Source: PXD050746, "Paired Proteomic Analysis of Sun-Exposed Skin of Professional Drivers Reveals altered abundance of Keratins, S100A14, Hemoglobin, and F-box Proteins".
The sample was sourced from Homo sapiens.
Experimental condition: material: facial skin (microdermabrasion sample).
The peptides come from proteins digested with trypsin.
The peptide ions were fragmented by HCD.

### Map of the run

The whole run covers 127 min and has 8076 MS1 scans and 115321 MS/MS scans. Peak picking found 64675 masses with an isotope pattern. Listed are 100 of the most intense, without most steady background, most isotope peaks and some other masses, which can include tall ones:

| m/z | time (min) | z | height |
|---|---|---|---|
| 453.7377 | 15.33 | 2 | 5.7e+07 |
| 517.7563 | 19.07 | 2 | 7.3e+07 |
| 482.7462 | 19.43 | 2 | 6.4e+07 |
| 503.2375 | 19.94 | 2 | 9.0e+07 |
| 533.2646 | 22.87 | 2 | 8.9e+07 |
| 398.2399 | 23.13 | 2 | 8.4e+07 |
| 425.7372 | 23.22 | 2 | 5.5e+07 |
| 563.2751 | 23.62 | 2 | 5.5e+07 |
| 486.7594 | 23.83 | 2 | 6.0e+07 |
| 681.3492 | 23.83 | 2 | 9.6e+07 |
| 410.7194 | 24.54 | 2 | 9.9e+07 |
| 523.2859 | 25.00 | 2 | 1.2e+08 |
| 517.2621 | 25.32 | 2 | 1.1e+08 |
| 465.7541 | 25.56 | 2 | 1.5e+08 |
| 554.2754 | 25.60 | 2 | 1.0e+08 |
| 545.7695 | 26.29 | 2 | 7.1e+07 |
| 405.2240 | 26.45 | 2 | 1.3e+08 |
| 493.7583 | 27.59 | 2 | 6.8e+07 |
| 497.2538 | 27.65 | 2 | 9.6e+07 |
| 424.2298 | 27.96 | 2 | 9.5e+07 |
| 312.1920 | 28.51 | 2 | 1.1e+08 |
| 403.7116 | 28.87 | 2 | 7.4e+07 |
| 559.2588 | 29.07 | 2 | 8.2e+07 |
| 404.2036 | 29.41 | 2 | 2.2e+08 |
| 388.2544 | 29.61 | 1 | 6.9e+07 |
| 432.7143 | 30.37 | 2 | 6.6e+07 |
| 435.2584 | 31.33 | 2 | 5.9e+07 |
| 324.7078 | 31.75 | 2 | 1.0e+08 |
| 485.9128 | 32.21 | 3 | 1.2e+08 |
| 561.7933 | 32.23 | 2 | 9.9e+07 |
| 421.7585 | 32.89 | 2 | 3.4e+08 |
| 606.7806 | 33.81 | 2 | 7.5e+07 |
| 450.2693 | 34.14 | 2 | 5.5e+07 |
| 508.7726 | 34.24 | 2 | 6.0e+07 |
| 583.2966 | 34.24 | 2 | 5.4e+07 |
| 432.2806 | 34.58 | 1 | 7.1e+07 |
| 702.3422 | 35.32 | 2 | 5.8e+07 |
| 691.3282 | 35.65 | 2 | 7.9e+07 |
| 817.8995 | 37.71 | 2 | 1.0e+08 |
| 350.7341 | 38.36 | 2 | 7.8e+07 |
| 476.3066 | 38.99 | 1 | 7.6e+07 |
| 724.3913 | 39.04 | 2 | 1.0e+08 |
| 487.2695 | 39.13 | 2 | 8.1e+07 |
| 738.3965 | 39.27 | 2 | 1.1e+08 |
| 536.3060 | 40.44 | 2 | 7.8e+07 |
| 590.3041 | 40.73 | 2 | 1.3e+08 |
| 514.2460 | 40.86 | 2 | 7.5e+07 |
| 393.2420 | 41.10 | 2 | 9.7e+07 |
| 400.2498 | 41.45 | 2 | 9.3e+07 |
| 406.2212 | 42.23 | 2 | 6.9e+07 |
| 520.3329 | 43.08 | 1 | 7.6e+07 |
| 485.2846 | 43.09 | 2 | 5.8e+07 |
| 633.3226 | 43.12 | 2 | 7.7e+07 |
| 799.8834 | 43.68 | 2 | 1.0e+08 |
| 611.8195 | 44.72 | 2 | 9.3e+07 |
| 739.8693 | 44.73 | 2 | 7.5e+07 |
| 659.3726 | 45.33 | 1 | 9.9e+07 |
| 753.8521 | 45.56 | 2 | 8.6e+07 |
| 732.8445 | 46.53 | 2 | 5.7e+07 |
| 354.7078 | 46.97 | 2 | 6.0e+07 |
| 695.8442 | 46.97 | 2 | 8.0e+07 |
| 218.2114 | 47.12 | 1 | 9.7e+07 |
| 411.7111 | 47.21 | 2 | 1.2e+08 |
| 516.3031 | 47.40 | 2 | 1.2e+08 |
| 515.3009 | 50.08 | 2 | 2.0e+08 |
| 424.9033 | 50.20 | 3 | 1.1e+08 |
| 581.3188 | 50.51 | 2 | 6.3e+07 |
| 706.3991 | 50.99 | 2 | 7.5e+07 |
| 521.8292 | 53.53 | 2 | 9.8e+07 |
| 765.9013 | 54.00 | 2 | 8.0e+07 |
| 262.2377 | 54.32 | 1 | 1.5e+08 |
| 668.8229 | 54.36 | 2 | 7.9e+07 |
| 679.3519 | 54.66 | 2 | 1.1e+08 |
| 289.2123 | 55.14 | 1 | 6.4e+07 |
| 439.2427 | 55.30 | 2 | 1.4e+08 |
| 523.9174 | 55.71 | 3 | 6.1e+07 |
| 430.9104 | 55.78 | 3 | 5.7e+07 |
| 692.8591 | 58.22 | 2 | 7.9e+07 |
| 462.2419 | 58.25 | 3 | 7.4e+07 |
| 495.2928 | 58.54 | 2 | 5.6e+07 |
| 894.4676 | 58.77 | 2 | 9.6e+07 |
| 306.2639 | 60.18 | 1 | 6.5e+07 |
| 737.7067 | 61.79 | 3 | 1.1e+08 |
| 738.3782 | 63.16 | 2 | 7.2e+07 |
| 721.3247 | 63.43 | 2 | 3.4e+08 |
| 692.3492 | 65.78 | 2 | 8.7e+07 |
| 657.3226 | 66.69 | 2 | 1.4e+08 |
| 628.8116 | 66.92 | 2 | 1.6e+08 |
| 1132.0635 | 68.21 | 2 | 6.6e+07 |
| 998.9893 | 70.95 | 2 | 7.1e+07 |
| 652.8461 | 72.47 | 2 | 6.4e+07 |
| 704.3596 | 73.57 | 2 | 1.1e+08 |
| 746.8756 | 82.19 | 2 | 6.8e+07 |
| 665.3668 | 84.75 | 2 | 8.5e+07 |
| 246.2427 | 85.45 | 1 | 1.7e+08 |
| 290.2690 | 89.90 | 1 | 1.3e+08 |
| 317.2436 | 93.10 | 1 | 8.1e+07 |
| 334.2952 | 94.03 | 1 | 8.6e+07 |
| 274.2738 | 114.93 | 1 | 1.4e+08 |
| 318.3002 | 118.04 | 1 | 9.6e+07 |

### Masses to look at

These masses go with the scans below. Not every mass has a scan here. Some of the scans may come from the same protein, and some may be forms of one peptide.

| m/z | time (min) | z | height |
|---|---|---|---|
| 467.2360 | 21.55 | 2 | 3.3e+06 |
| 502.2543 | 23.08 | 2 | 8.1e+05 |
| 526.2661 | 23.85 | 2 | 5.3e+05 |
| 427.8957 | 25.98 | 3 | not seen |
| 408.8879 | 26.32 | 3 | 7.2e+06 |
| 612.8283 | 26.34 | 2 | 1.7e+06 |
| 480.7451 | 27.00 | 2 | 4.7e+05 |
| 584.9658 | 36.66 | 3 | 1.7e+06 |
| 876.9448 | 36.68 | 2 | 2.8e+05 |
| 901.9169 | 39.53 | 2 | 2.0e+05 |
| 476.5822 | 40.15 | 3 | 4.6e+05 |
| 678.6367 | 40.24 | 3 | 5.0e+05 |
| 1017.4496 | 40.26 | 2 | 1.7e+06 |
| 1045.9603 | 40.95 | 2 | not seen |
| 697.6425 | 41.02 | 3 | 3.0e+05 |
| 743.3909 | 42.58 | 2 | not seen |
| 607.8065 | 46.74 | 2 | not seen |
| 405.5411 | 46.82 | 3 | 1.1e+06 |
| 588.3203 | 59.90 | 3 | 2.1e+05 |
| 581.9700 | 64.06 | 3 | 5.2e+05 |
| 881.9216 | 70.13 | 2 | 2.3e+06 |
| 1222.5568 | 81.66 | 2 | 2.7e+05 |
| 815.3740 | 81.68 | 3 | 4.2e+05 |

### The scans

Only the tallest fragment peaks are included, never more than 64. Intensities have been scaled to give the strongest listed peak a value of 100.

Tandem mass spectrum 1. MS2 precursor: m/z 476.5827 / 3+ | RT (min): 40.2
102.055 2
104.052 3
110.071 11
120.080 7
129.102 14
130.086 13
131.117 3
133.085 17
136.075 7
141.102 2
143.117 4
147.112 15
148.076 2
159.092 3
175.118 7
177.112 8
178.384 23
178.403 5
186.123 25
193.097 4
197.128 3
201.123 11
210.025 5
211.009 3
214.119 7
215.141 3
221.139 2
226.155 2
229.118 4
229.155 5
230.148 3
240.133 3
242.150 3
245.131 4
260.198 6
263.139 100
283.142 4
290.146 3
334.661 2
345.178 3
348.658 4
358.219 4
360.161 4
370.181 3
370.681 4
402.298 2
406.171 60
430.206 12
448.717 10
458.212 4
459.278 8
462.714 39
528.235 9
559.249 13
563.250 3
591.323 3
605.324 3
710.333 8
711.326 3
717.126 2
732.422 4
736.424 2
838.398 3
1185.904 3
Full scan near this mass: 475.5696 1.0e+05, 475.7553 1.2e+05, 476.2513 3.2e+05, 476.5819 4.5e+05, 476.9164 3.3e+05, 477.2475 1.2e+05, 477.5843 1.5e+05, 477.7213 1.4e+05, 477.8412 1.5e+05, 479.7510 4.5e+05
Candidate peptides: {"[Carbamidomethyl]-RTDEHDLMLLK": 0.60, "RTD[Carbamidomethyl]EHDLMLLK": 0.10, "something unlisted": 0.30}
The fragments leave the site open.
Matched peaks, taking the likeliest candidate: imm. E (102.06); imm. M (104.05); imm. H (110.07); y1-18 (129.10); y1-17 (130.09); y1 (147.11); y2 (260.20); b5^2+ (348.66); LML internal (358.22); DLM internal (360.16); b6^2+ (406.17); b3 (430.21); b7^2+ (462.71); b8^2+ (528.24); b4 (559.25)

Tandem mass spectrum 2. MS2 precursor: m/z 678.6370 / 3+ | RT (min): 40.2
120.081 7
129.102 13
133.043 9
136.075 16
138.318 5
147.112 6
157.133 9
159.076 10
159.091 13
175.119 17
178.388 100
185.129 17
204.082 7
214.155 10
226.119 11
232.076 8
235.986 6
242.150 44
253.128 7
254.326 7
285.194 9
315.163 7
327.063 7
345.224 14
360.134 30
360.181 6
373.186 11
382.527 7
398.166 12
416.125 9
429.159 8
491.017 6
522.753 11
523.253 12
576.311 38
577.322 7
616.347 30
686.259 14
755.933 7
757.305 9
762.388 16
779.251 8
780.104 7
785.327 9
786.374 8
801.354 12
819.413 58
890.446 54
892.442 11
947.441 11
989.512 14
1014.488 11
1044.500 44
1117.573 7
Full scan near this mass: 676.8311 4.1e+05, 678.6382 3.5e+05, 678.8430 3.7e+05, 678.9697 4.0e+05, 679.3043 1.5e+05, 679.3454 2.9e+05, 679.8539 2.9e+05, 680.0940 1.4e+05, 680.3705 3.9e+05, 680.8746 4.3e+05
Candidate peptides: {"C[Carbamidomethyl]AQPGDQC[Carbamidomethyl]QVAGWGTTAAR": 0.99}
Matched peaks: a1 (133.04); imm. W (159.09); y1 (175.12); a2 (204.08); b2 (232.08); b3 (360.13); y7-17^2+ (373.19); QPGD internal (398.17); y6 (576.31); PGDQC[Carbamidomethyl]Q internal (686.26); y7 (762.39); y8 (819.41); y9 (890.45); y10 (989.51); y11 (1117.57)
Probably mixed in: LAGAPSEDPQFPK, 2+, precursor 678.84. Ions: y1 (147.11); b2 (185.13); b3 (242.15); y5 (616.35); y8 (947.44); y9 (1044.50)

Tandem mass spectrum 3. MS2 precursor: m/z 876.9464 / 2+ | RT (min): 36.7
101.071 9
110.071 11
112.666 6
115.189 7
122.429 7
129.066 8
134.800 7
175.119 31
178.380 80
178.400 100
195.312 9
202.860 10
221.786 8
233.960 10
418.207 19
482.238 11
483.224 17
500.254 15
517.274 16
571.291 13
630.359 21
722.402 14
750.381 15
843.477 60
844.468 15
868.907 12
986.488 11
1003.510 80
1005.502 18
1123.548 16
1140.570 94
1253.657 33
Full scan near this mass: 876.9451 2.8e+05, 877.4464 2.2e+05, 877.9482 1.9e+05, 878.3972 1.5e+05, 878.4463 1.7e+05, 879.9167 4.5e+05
Candidate peptides: {"LSGNQLHC[Carbamidomethyl]GGVLVNER": 0.99}
Matched peaks: imm. Q (101.07); imm. H (110.07); y1 (175.12); y3 (418.21); b5-18 (482.24); b5-17 (483.22); b5 (500.25); y4 (517.27); y5 (630.36); a7 (722.40); b7 (750.38); y8 (843.48); y9-17 (986.49); y9 (1003.51); b11 (1123.55); y10 (1140.57); y11 (1253.66)

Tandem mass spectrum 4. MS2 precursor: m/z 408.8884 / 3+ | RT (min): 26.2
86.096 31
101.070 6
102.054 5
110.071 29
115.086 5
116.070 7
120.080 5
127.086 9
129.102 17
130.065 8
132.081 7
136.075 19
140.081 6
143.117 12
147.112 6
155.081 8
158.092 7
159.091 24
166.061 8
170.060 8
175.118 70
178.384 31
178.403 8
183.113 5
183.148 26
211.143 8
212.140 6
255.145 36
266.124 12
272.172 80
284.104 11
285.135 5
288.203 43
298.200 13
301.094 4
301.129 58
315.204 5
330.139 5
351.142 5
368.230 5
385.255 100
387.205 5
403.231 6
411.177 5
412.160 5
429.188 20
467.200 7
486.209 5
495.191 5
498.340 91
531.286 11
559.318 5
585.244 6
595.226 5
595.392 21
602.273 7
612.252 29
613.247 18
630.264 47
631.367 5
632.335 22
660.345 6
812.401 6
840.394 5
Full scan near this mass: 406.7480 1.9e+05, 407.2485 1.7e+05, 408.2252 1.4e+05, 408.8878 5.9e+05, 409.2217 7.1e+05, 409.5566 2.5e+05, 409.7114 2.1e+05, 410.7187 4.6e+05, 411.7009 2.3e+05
Candidate peptides: {"YHQGSGPILPR": 0.99}
Matched peaks: imm. L/I (86.10); imm. Q (101.07); imm. H (110.07); GP-28 internal (127.09); imm. Y (136.08); GP internal (155.08); y1-17 (158.09); y1 (175.12); PI-28 internal (183.15); PI internal (211.14); y2-17 (255.15); HQ internal (266.12); y2 (272.17); y5^2+ (298.20); b2 (301.13); QGSG internal (330.14); y3-17 (368.23); y3 (385.26); b3-18 (411.18); b3-17 (412.16); b3 (429.19); b4 (486.21); y4 (498.34); y5 (595.39); b6-18 (612.25); b6 (630.26); a8 (812.40); b8 (840.39)

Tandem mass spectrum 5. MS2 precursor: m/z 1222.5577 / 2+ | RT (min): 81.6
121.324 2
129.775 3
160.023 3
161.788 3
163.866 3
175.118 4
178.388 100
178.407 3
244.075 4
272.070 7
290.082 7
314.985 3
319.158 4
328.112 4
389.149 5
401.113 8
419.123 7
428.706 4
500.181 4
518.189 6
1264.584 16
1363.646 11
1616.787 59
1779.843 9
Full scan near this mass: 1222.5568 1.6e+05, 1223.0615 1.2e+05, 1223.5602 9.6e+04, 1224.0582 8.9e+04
Candidate peptides: {"EC[Carbamidomethyl]EVFYPGVVTNNMIC[Carbamidomethyl]AGLDR": 0.90}
Matched peaks: y1 (175.12); b2-18 (272.07); b2 (290.08); C[Carbamidomethyl]EV internal (389.15); b3-18 (401.11); b3 (419.12); b4-18 (500.18); b4 (518.19); y11 (1264.58); y12 (1363.65); y15 (1616.79); y16 (1779.84)

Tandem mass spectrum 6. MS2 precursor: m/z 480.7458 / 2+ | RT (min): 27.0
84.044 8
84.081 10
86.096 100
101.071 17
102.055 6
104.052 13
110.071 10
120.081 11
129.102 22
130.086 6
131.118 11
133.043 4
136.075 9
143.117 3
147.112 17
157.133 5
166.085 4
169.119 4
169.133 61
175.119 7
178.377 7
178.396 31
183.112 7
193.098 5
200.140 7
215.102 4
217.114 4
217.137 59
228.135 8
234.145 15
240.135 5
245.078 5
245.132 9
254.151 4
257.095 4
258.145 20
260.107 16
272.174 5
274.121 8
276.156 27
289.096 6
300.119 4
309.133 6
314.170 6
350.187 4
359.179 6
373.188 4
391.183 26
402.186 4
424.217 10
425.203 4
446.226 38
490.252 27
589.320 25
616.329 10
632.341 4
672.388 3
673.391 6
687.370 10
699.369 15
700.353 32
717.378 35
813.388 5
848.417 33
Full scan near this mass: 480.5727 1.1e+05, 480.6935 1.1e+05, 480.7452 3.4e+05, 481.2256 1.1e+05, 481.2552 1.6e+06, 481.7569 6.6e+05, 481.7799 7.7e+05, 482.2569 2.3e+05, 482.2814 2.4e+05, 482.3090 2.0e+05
Candidate peptides: {"LC[Carbamidomethyl]AGIPDSK": 0.99}
Matched peaks: imm. K-17 (84.08); imm. L/I (86.10); y1-18 (129.10); y1-17 (130.09); imm. C(cam) (133.04); y1 (147.11); y4-17^2+ (215.10); y2-17 (217.11); y2 (234.15); b2 (274.12); C[Carbamidomethyl]AG internal (289.10); PDS internal (300.12); b4 (402.19); y4 (446.23); y6 (616.33); y7 (687.37)

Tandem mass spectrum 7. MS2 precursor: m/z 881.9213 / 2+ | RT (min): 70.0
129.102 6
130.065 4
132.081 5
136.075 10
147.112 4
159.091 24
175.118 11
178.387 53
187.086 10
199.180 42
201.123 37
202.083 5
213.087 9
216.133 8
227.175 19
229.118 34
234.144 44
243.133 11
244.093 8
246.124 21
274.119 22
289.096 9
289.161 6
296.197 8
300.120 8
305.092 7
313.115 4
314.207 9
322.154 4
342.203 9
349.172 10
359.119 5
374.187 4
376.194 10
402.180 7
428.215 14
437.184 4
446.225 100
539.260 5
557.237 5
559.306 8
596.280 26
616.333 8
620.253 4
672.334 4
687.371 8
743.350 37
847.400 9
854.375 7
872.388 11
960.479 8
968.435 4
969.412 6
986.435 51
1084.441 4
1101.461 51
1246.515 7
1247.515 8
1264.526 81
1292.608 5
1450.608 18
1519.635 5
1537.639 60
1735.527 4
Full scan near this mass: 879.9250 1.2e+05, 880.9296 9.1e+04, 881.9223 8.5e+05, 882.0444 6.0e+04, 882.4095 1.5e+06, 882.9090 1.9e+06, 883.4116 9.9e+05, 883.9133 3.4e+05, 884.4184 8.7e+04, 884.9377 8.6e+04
Compared with scan 6, the neutral mass is about 802.35 Da heavier. Recurring here: that scan's y1, y2, y4, y6 and y7.
Candidate peptides: {"DLLENSMLC[Carbamidomethyl]AGIPDSK": 0.99}
Matched peaks: y1-18 (129.10); y1 (147.11); a2 (201.12); y2-18 (216.13); b2 (229.12); y2 (234.14); C[Carbamidomethyl]AG internal (289.10); PDS internal (300.12); a3 (314.21); b3 (342.20); y3 (349.17); LC[Carbamidomethyl]AG internal (402.18); y4-18 (428.22); y4 (446.23); y5 (559.31); y6 (616.33); y7 (687.37); y8 (847.40); y9 (960.48); y12 (1292.61)
Probably mixed in: LISWYDNEFGYSNR, 2+, precursor 882.41. Ions: y1 (175.12); b2 (227.18); y2 (289.16); y3 (376.19); y4 (539.26); y5 (596.28); y6 (743.35); y7 (872.39); y8 (986.44); y9 (1101.46); y10 (1264.53); y11 (1450.61); y12 (1537.64)

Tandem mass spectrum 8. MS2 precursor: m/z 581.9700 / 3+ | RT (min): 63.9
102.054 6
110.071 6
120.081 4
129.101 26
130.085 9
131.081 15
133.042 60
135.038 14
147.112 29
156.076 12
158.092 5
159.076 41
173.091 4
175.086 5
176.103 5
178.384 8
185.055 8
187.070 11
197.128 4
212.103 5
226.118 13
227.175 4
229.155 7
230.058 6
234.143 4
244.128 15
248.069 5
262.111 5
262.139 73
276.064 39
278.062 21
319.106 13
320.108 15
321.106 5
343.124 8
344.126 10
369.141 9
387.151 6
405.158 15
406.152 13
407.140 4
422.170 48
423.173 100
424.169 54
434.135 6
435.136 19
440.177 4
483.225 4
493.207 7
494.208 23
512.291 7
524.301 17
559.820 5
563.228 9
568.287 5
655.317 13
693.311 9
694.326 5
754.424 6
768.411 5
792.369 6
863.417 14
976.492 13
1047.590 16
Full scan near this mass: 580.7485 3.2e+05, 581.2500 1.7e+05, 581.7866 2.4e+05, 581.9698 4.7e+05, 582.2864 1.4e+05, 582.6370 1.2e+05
Candidate peptides: {"GSHPWQVALLSGNQLH": 0.85, "something unlisted": 0.15}
Matched peaks: imm. H (110.07); y1 (156.08); y5 (568.29); y6 (655.32); b6 (693.31); y7 (768.41); b7 (792.37); b8 (863.42); b9 (976.49)

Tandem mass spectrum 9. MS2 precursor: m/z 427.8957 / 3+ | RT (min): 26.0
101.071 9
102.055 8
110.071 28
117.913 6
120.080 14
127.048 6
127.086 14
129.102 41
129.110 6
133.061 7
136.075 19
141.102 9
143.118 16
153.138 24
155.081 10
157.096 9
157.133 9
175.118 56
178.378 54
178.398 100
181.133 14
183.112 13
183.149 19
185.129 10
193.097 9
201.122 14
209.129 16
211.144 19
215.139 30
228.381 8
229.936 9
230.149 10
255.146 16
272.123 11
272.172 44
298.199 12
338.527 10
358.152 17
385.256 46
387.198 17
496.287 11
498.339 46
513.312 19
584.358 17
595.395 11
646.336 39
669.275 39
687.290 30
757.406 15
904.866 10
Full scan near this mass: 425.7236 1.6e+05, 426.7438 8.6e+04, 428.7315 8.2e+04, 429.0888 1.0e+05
Against scan 4, this peptide measures about 57.02 Da heavier. Shared peaks include scan 4's y1, y2, y3, y4, y5 and y5^2+. Shifted by that mass: scan 4's b2 to 358.15, b6 to 687.29.
Candidate peptides: {"[Carbamidomethyl]-YHQGSGPILPR": 0.65, "YH[Carbamidomethyl]QGSGPILPR": 0.10, "something unlisted": 0.25}
The fragments leave the site open.
Matched peaks, taking the likeliest candidate: imm. Q (101.07); imm. H (110.07); imm. Y (136.08); y1 (175.12); a1 (193.10); y2-17 (255.15); b4^2+ (272.12); y2 (272.17); y5^2+ (298.20); b2 (358.15); y3 (385.26); y4 (498.34); y5 (595.40); b6-18 (669.28); b6 (687.29)

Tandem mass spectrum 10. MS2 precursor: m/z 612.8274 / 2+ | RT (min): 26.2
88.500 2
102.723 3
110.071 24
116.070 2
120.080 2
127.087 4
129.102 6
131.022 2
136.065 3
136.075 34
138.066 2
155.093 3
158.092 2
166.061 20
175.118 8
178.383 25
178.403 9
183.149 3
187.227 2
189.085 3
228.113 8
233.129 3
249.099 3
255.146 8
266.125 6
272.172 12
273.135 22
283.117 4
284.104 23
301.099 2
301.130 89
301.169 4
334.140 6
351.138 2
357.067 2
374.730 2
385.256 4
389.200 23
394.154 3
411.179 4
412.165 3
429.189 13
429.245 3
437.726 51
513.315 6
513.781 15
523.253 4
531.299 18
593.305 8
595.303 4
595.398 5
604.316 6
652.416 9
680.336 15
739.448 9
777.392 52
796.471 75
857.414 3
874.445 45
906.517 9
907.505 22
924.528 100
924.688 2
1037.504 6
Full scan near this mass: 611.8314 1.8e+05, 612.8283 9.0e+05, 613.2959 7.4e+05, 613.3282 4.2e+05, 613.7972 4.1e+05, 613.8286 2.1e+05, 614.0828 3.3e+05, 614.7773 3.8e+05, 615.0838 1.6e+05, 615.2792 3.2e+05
Same neutral mass as scan 4, in a different charge state and at about the same time. Recurring here: scan 4's b2, b3, y1, y2, y3 and y5.
Candidate peptides: {"YHQGSGPILPR": 0.99}
Matched peaks: imm. H (110.07); imm. Y (136.08); y1-17 (158.09); y1 (175.12); y2-17 (255.15); HQ internal (266.13); y2 (272.17); a2 (273.14); b2-18 (283.12); b2 (301.13); y3 (385.26); b3-18 (411.18); b3-17 (412.17); b3 (429.19); y10^2+ (531.30); y5 (595.40); parent-17^2+ (604.32); y6 (652.42); y7 (739.45); y8 (796.47); y9-18 (906.52); y9-17 (907.51); y9 (924.53)
Probably mixed in: STYPPSGPTYR, 2+, precursor 613.30. Ions: b2 (189.09); y5 (593.31); y6 (680.34); y7 (777.39); y8 (874.45); y9 (1037.50)

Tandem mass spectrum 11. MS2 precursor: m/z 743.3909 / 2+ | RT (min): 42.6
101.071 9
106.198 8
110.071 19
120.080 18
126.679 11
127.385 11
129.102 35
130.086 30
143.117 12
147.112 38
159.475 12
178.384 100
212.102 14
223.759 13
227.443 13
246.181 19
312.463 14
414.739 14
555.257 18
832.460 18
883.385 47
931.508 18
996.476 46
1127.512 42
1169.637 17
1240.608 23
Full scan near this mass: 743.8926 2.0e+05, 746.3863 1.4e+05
Candidate peptides: {"STQTHVNDLMLVK": 0.99}
Matched peaks: imm. Q (101.07); imm. H (110.07); y1-18 (129.10); y1-17 (130.09); y1 (147.11); y2 (246.18); b5 (555.26); y7 (832.46); b8 (883.39); b9 (996.48); b10 (1127.51); y10 (1169.64); b11 (1240.61)

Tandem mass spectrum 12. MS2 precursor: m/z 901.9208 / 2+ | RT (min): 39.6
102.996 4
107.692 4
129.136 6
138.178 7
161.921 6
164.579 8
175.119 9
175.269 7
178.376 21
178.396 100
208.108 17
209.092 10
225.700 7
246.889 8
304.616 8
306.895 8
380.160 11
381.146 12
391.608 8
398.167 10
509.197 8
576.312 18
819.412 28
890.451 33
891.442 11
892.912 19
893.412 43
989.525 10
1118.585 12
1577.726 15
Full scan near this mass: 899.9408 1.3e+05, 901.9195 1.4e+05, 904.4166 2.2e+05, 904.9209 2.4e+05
Against scan 2, the neutral mass is about 231.06 Da lighter. The peaks in common include that scan's y1, y6, y8, y9 and y10.
Candidate peptides: {"QPGDQC[Carbamidomethyl]QVAGWGTTAAR": 0.90}
Matched peaks: y1 (175.12); b2-18 (208.11); b2-17 (209.09); b4-18 (380.16); b4-17 (381.15); b4 (398.17); b5-17 (509.20); y6 (576.31); y8 (819.41); y9 (890.45); parent-18^2+ (892.91); parent-17^2+ (893.41); y10 (989.53); y15 (1577.73)

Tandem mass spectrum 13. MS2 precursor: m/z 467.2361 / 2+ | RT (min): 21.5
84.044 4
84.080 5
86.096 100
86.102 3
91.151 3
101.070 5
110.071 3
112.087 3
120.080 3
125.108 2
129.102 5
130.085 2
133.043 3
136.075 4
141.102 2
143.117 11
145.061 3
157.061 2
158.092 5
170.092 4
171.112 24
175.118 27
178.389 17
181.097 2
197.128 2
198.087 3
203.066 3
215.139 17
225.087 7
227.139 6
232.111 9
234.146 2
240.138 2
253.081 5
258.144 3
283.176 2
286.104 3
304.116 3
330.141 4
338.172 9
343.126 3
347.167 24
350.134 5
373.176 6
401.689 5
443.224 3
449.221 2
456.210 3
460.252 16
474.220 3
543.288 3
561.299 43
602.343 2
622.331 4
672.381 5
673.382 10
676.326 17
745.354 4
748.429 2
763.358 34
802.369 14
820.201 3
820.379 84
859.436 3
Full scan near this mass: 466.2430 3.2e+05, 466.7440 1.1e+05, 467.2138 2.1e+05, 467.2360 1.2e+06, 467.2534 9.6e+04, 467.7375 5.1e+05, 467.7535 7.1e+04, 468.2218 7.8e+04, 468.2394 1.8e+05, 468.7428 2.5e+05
Candidate peptides: {"LGSDTLGDR": 0.99}
Matched peaks: imm. L/I (86.10); imm. R-17 (112.09); a2 (143.12); GS internal (145.06); y1-17 (158.09); b2 (171.11); y1 (175.12); TL-18 internal (197.13); SD internal (203.07); TL internal (215.14); b3 (258.14); SDT-18 internal (286.10); SDT internal (304.12); y3-17 (330.14); y3 (347.17); b4 (373.18); y8-18^2+ (401.69); y4-17 (443.22); b5-18 (456.21); y4 (460.25); b5 (474.22); y5-18 (543.29); y5 (561.30); y6 (676.33); y7-18 (745.35); y7 (763.36); y8-18 (802.37); y8 (820.38)

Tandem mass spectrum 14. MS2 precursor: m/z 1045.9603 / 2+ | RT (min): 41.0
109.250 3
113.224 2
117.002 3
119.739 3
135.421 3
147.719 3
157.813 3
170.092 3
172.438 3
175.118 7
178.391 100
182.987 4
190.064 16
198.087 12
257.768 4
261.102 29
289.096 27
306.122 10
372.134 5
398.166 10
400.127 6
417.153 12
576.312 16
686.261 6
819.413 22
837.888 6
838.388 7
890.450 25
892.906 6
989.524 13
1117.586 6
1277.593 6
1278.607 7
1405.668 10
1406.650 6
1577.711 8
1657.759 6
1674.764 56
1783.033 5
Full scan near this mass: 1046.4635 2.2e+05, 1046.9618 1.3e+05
Compared with scan 2, this peptide measures about 57.02 Da heavier. The peaks in common include scan 2's y1, y6, y8, y9, y10 and y11. Moved by the same mass: scan 2's b2 to 289.10, b3 to 417.15.
Candidate peptides: {"[Carbamidomethyl]-C[Carbamidomethyl]AQPGDQC[Carbamidomethyl]QVAGWGTTAAR": 0.70, "something unlisted": 0.30}
Matched peaks: y1 (175.12); a1 (190.06); a2 (261.10); b2 (289.10); QPGD internal (398.17); b3-17 (400.13); b3 (417.15); y6 (576.31); b6 (686.26); y8 (819.41); y16^2+ (837.89); y16^2+ isotope (838.39); y9 (890.45); y17-18^2+ (892.91); y10 (989.52); y11 (1117.59); y12 (1277.59); y12 isotope (1278.61); y13 (1405.67); y15 (1577.71); y16-17 (1657.76); y16 (1674.76)

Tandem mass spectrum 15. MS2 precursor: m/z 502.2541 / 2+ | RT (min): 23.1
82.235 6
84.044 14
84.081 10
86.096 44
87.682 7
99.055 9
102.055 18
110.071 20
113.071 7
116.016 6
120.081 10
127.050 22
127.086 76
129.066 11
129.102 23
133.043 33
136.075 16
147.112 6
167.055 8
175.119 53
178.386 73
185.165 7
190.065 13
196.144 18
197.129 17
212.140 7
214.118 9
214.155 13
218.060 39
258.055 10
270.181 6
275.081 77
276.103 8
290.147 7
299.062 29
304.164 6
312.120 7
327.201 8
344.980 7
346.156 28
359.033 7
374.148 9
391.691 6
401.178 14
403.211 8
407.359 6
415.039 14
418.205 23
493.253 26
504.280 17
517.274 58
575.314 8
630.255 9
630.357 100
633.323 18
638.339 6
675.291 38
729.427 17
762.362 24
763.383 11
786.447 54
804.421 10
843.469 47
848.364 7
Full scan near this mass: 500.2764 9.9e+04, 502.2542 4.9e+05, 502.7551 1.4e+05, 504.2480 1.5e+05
Relative to scan 3, the neutral mass is about 749.38 Da lighter. The peaks in common include that scan's y1, y3, y4, y5 and y8.
Candidate peptides: {"C[Carbamidomethyl]GGVLVNER": 0.99}
Matched peaks: imm. E-18 (84.04); imm. L/I (86.10); imm. E (102.06); a1 (133.04); y1 (175.12); a2 (190.07); VN internal (214.12); b2 (218.06); GVL internal (270.18); b3 (275.08); y2 (304.16); LVN internal (327.20); a4 (346.16); b4 (374.15); y3-17 (401.18); y3 (418.21); parent-18^2+ (493.25); y4 (517.27); y5 (630.36); y6 (729.43); y7 (786.45); y8 (843.47)

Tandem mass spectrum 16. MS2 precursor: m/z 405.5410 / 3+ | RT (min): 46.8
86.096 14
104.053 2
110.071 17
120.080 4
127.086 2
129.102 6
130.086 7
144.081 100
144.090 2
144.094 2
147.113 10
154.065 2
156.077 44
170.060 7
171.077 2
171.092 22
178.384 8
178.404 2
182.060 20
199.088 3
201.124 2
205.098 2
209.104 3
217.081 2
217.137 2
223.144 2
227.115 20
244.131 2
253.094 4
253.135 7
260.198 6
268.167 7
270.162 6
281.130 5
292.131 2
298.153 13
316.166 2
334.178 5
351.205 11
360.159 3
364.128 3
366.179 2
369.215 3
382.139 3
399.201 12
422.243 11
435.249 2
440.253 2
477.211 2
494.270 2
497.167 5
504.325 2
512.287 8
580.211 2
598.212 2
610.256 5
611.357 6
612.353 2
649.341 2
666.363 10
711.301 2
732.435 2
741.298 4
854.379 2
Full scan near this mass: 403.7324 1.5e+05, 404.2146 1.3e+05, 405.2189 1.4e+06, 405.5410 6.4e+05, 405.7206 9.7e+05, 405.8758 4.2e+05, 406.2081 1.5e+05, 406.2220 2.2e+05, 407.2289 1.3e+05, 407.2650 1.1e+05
Candidate peptides: {"TDEHDLMLLK": 0.90}
Matched peaks: imm. L/I (86.10); imm. M (104.05); imm. H (110.07); y1-18 (129.10); y1-17 (130.09); y1 (147.11); b2 (217.08); y2 (260.20); y7^2+ (435.25); y4 (504.33); b5-18 (580.21); b5 (598.21); b6 (711.30); y6 (732.44)

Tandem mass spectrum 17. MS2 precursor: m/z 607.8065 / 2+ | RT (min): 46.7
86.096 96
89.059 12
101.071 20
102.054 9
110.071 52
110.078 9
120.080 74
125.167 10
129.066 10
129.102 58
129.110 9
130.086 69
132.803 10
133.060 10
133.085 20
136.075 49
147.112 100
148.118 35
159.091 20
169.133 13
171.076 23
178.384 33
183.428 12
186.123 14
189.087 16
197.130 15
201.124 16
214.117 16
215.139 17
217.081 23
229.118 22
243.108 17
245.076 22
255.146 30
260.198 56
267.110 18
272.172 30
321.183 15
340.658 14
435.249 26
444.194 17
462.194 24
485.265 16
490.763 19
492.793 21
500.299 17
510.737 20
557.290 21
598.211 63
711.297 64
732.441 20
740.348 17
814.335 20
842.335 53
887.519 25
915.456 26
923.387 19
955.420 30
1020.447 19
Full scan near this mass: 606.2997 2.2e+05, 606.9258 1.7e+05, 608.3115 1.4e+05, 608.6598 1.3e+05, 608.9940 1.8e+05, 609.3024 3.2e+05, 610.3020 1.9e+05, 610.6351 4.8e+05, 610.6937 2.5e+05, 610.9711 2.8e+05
The same neutral mass as scan 16, at another charge and at about the same time. Recurring here: scan 16's b2, b5, b6, y1, y2, y6 and y7^2+.
Candidate peptides: {"TDEHDLMLLK": 0.99}
Matched peaks: imm. L/I (86.10); imm. E (102.05); imm. H (110.07); y1-18 (129.10); y1-17 (130.09); y1 (147.11); a2 (189.09); DL-28 internal (201.12); b2 (217.08); DL internal (229.12); DE internal (245.08); y2 (260.20); EH internal (267.11); y7^2+ (435.25); y8-18^2+ (490.76); y9^2+ (557.29); b5 (598.21); b6 (711.30); y6 (732.44); a7 (814.34); b7 (842.34); b8 (955.42)

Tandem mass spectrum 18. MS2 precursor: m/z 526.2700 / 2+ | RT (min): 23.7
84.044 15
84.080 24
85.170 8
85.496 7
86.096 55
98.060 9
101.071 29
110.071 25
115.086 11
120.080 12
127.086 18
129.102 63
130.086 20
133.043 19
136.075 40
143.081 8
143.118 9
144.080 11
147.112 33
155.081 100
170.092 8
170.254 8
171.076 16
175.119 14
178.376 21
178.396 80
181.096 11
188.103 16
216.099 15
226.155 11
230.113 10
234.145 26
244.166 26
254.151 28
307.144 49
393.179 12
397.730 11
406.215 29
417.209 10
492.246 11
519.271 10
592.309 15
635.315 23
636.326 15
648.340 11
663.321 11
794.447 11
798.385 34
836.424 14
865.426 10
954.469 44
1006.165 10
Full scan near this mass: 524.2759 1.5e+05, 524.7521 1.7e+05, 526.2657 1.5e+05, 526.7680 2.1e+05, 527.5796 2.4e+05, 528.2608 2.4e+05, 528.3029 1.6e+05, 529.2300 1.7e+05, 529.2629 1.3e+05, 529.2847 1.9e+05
Candidate peptides: {"PGVYTNLC[Carbamidomethyl]K": 0.45, "PGVYTQVC[Carbamidomethyl]K": 0.30, "something unlisted": 0.25}
More than one sequence is compatible with the scan.
Matched peaks, taking the likeliest candidate: imm. K-17 (84.08); imm. L/I (86.10); a2 (127.09); y1-18 (129.10); y1-17 (130.09); imm. C(cam) (133.04); imm. Y (136.08); y1 (147.11); b2 (155.08); TN-28 internal (188.10); TN internal (216.10); a3 (226.16); b3 (254.15); y2 (307.14); b4 (417.21); YTNL internal (492.25); y5 (635.32); y6 (798.39); y8 (954.47)

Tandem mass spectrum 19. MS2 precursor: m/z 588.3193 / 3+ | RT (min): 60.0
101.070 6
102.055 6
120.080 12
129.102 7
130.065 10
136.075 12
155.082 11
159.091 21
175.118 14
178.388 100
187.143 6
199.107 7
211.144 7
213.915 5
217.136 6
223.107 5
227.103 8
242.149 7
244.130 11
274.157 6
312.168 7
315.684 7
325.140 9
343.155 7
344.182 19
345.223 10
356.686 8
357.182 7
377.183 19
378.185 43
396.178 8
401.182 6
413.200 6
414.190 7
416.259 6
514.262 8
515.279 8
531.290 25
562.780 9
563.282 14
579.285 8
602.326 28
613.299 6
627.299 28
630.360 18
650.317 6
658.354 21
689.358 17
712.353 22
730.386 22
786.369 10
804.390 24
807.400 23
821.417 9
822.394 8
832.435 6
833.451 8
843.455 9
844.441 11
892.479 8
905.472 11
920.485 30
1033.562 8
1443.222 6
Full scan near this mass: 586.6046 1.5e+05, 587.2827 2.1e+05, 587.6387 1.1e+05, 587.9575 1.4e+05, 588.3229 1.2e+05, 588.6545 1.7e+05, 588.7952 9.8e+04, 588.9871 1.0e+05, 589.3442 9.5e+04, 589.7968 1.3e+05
Candidate peptides: {"VGDDH[Carbamidomethyl]LLLLQGEQLR": 0.50, "VGDD[Carbamidomethyl]HLLLLQGEQLR": 0.10, "VGD[Carbamidomethyl]DHLLLLQGEQLR": 0.10, "[Carbamidomethyl]-VGDDHLLLLQGEQLR": 0.10, "something unlisted": 0.20}
The fragments leave the site open.
Matched peaks, taking the likeliest candidate: imm. Q (101.07); imm. E (102.06); a2 (129.10); y1 (175.12); a3 (244.13); y6-18^2+ (356.69); y6-17^2+ (357.18); y3 (416.26); y5 (602.33); y6 (730.39); b7 (807.40); y14^2+ (832.44); y7 (843.46); b8 (920.49); b9 (1033.56)

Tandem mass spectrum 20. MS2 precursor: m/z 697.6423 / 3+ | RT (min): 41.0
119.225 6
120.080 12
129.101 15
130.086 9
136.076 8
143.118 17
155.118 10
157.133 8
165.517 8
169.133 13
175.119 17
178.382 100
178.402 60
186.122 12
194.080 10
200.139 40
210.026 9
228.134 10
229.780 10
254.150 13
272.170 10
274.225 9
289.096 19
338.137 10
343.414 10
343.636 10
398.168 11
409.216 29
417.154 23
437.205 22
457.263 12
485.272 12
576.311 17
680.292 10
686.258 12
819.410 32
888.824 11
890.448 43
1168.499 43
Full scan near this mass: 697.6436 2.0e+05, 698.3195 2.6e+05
Candidate peptides: {"[Carbamidomethyl]-C[Carbamidomethyl]AQPGDQC[Carbamidomethyl]QVAGWGTTAAR": 0.40, "something unlisted": 0.60}
Matched peaks: y1 (175.12); VAG internal (228.13); b2 (289.10); QPGD internal (398.17); b3 (417.15); y6 (576.31); b6 (686.26); y8 (819.41); y9 (890.45)

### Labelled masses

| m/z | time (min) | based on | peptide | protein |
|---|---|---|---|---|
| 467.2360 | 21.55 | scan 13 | LGSDTLGDR | KLK7 |
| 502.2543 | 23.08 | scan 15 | C[Carbamidomethyl]GGVLVNER | KLK7 |
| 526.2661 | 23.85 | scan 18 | PGVYTNLC[Carbamidomethyl]K (only a guess) | - |
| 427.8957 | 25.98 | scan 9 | [Carbamidomethyl]-YHQGSGPILPR (uncertain) | KLK10, if the peptide is right |
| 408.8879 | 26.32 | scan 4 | YHQGSGPILPR | KLK10 |
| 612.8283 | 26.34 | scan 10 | YHQGSGPILPR | KLK10 |
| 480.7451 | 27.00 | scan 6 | LC[Carbamidomethyl]AGIPDSK | KLK7 |
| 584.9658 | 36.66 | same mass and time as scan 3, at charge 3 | LSGNQLHC[Carbamidomethyl]GGVLVNER | KLK7 |
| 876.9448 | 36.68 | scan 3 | LSGNQLHC[Carbamidomethyl]GGVLVNER | KLK7 |
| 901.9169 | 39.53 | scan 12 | QPGDQC[Carbamidomethyl]QVAGWGTTAAR | KLK10 |
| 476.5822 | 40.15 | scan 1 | [Carbamidomethyl]-RTDEHDLMLLK (uncertain) | KLK10, if the peptide is right |
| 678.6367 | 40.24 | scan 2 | C[Carbamidomethyl]AQPGDQC[Carbamidomethyl]QVAGWGTTAAR | KLK10 |
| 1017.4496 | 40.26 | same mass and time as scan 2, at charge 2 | C[Carbamidomethyl]AQPGDQC[Carbamidomethyl]QVAGWGTTAAR | KLK10 |
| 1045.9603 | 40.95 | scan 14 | [Carbamidomethyl]-C[Carbamidomethyl]AQPGDQC[Carbamidomethyl]QVAGWGTTAAR (uncertain) | KLK10, if the peptide is right |
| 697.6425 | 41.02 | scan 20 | [Carbamidomethyl]-C[Carbamidomethyl]AQPGDQC[Carbamidomethyl]QVAGWGTTAAR (only a guess) | KLK10, if the peptide is right |
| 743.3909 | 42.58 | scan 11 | STQTHVNDLMLVK | KLK7 |
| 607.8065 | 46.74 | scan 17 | TDEHDLMLLK | KLK10 |
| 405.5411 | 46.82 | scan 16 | TDEHDLMLLK | KLK10 |
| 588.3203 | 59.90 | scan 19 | VGDDH[Carbamidomethyl]LLLLQGEQLR (only a guess) | KLK10, if the peptide is right |
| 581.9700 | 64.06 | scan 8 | GSHPWQVALLSGNQLH | KLK7 |
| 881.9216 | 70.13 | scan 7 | DLLENSMLC[Carbamidomethyl]AGIPDSK | KLK7 |
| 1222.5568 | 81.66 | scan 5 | EC[Carbamidomethyl]EVFYPGVVTNNMIC[Carbamidomethyl]AGLDR | KLK10 |
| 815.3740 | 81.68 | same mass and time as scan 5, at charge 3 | EC[Carbamidomethyl]EVFYPGVVTNNMIC[Carbamidomethyl]AGLDR | KLK10 |

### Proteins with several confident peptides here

- Scans 2, 4, 5, 10, 12, 16 and 17: 5 peptides of Kallikrein-10 (KLK10, O43240). These scans cover residues 121-131, 133-142, 162-180 and 200-220 of its 276 residues. Scans 1, 9, 14, 19 and 20 may belong here too.
- Scans 3, 6, 7, 8, 11, 13 and 15: 7 peptides of Kallikrein-7 (KLK7, P49862). These scans cover residues 39-63, 80-88, 105-117 and 182-197 of its 253 residues.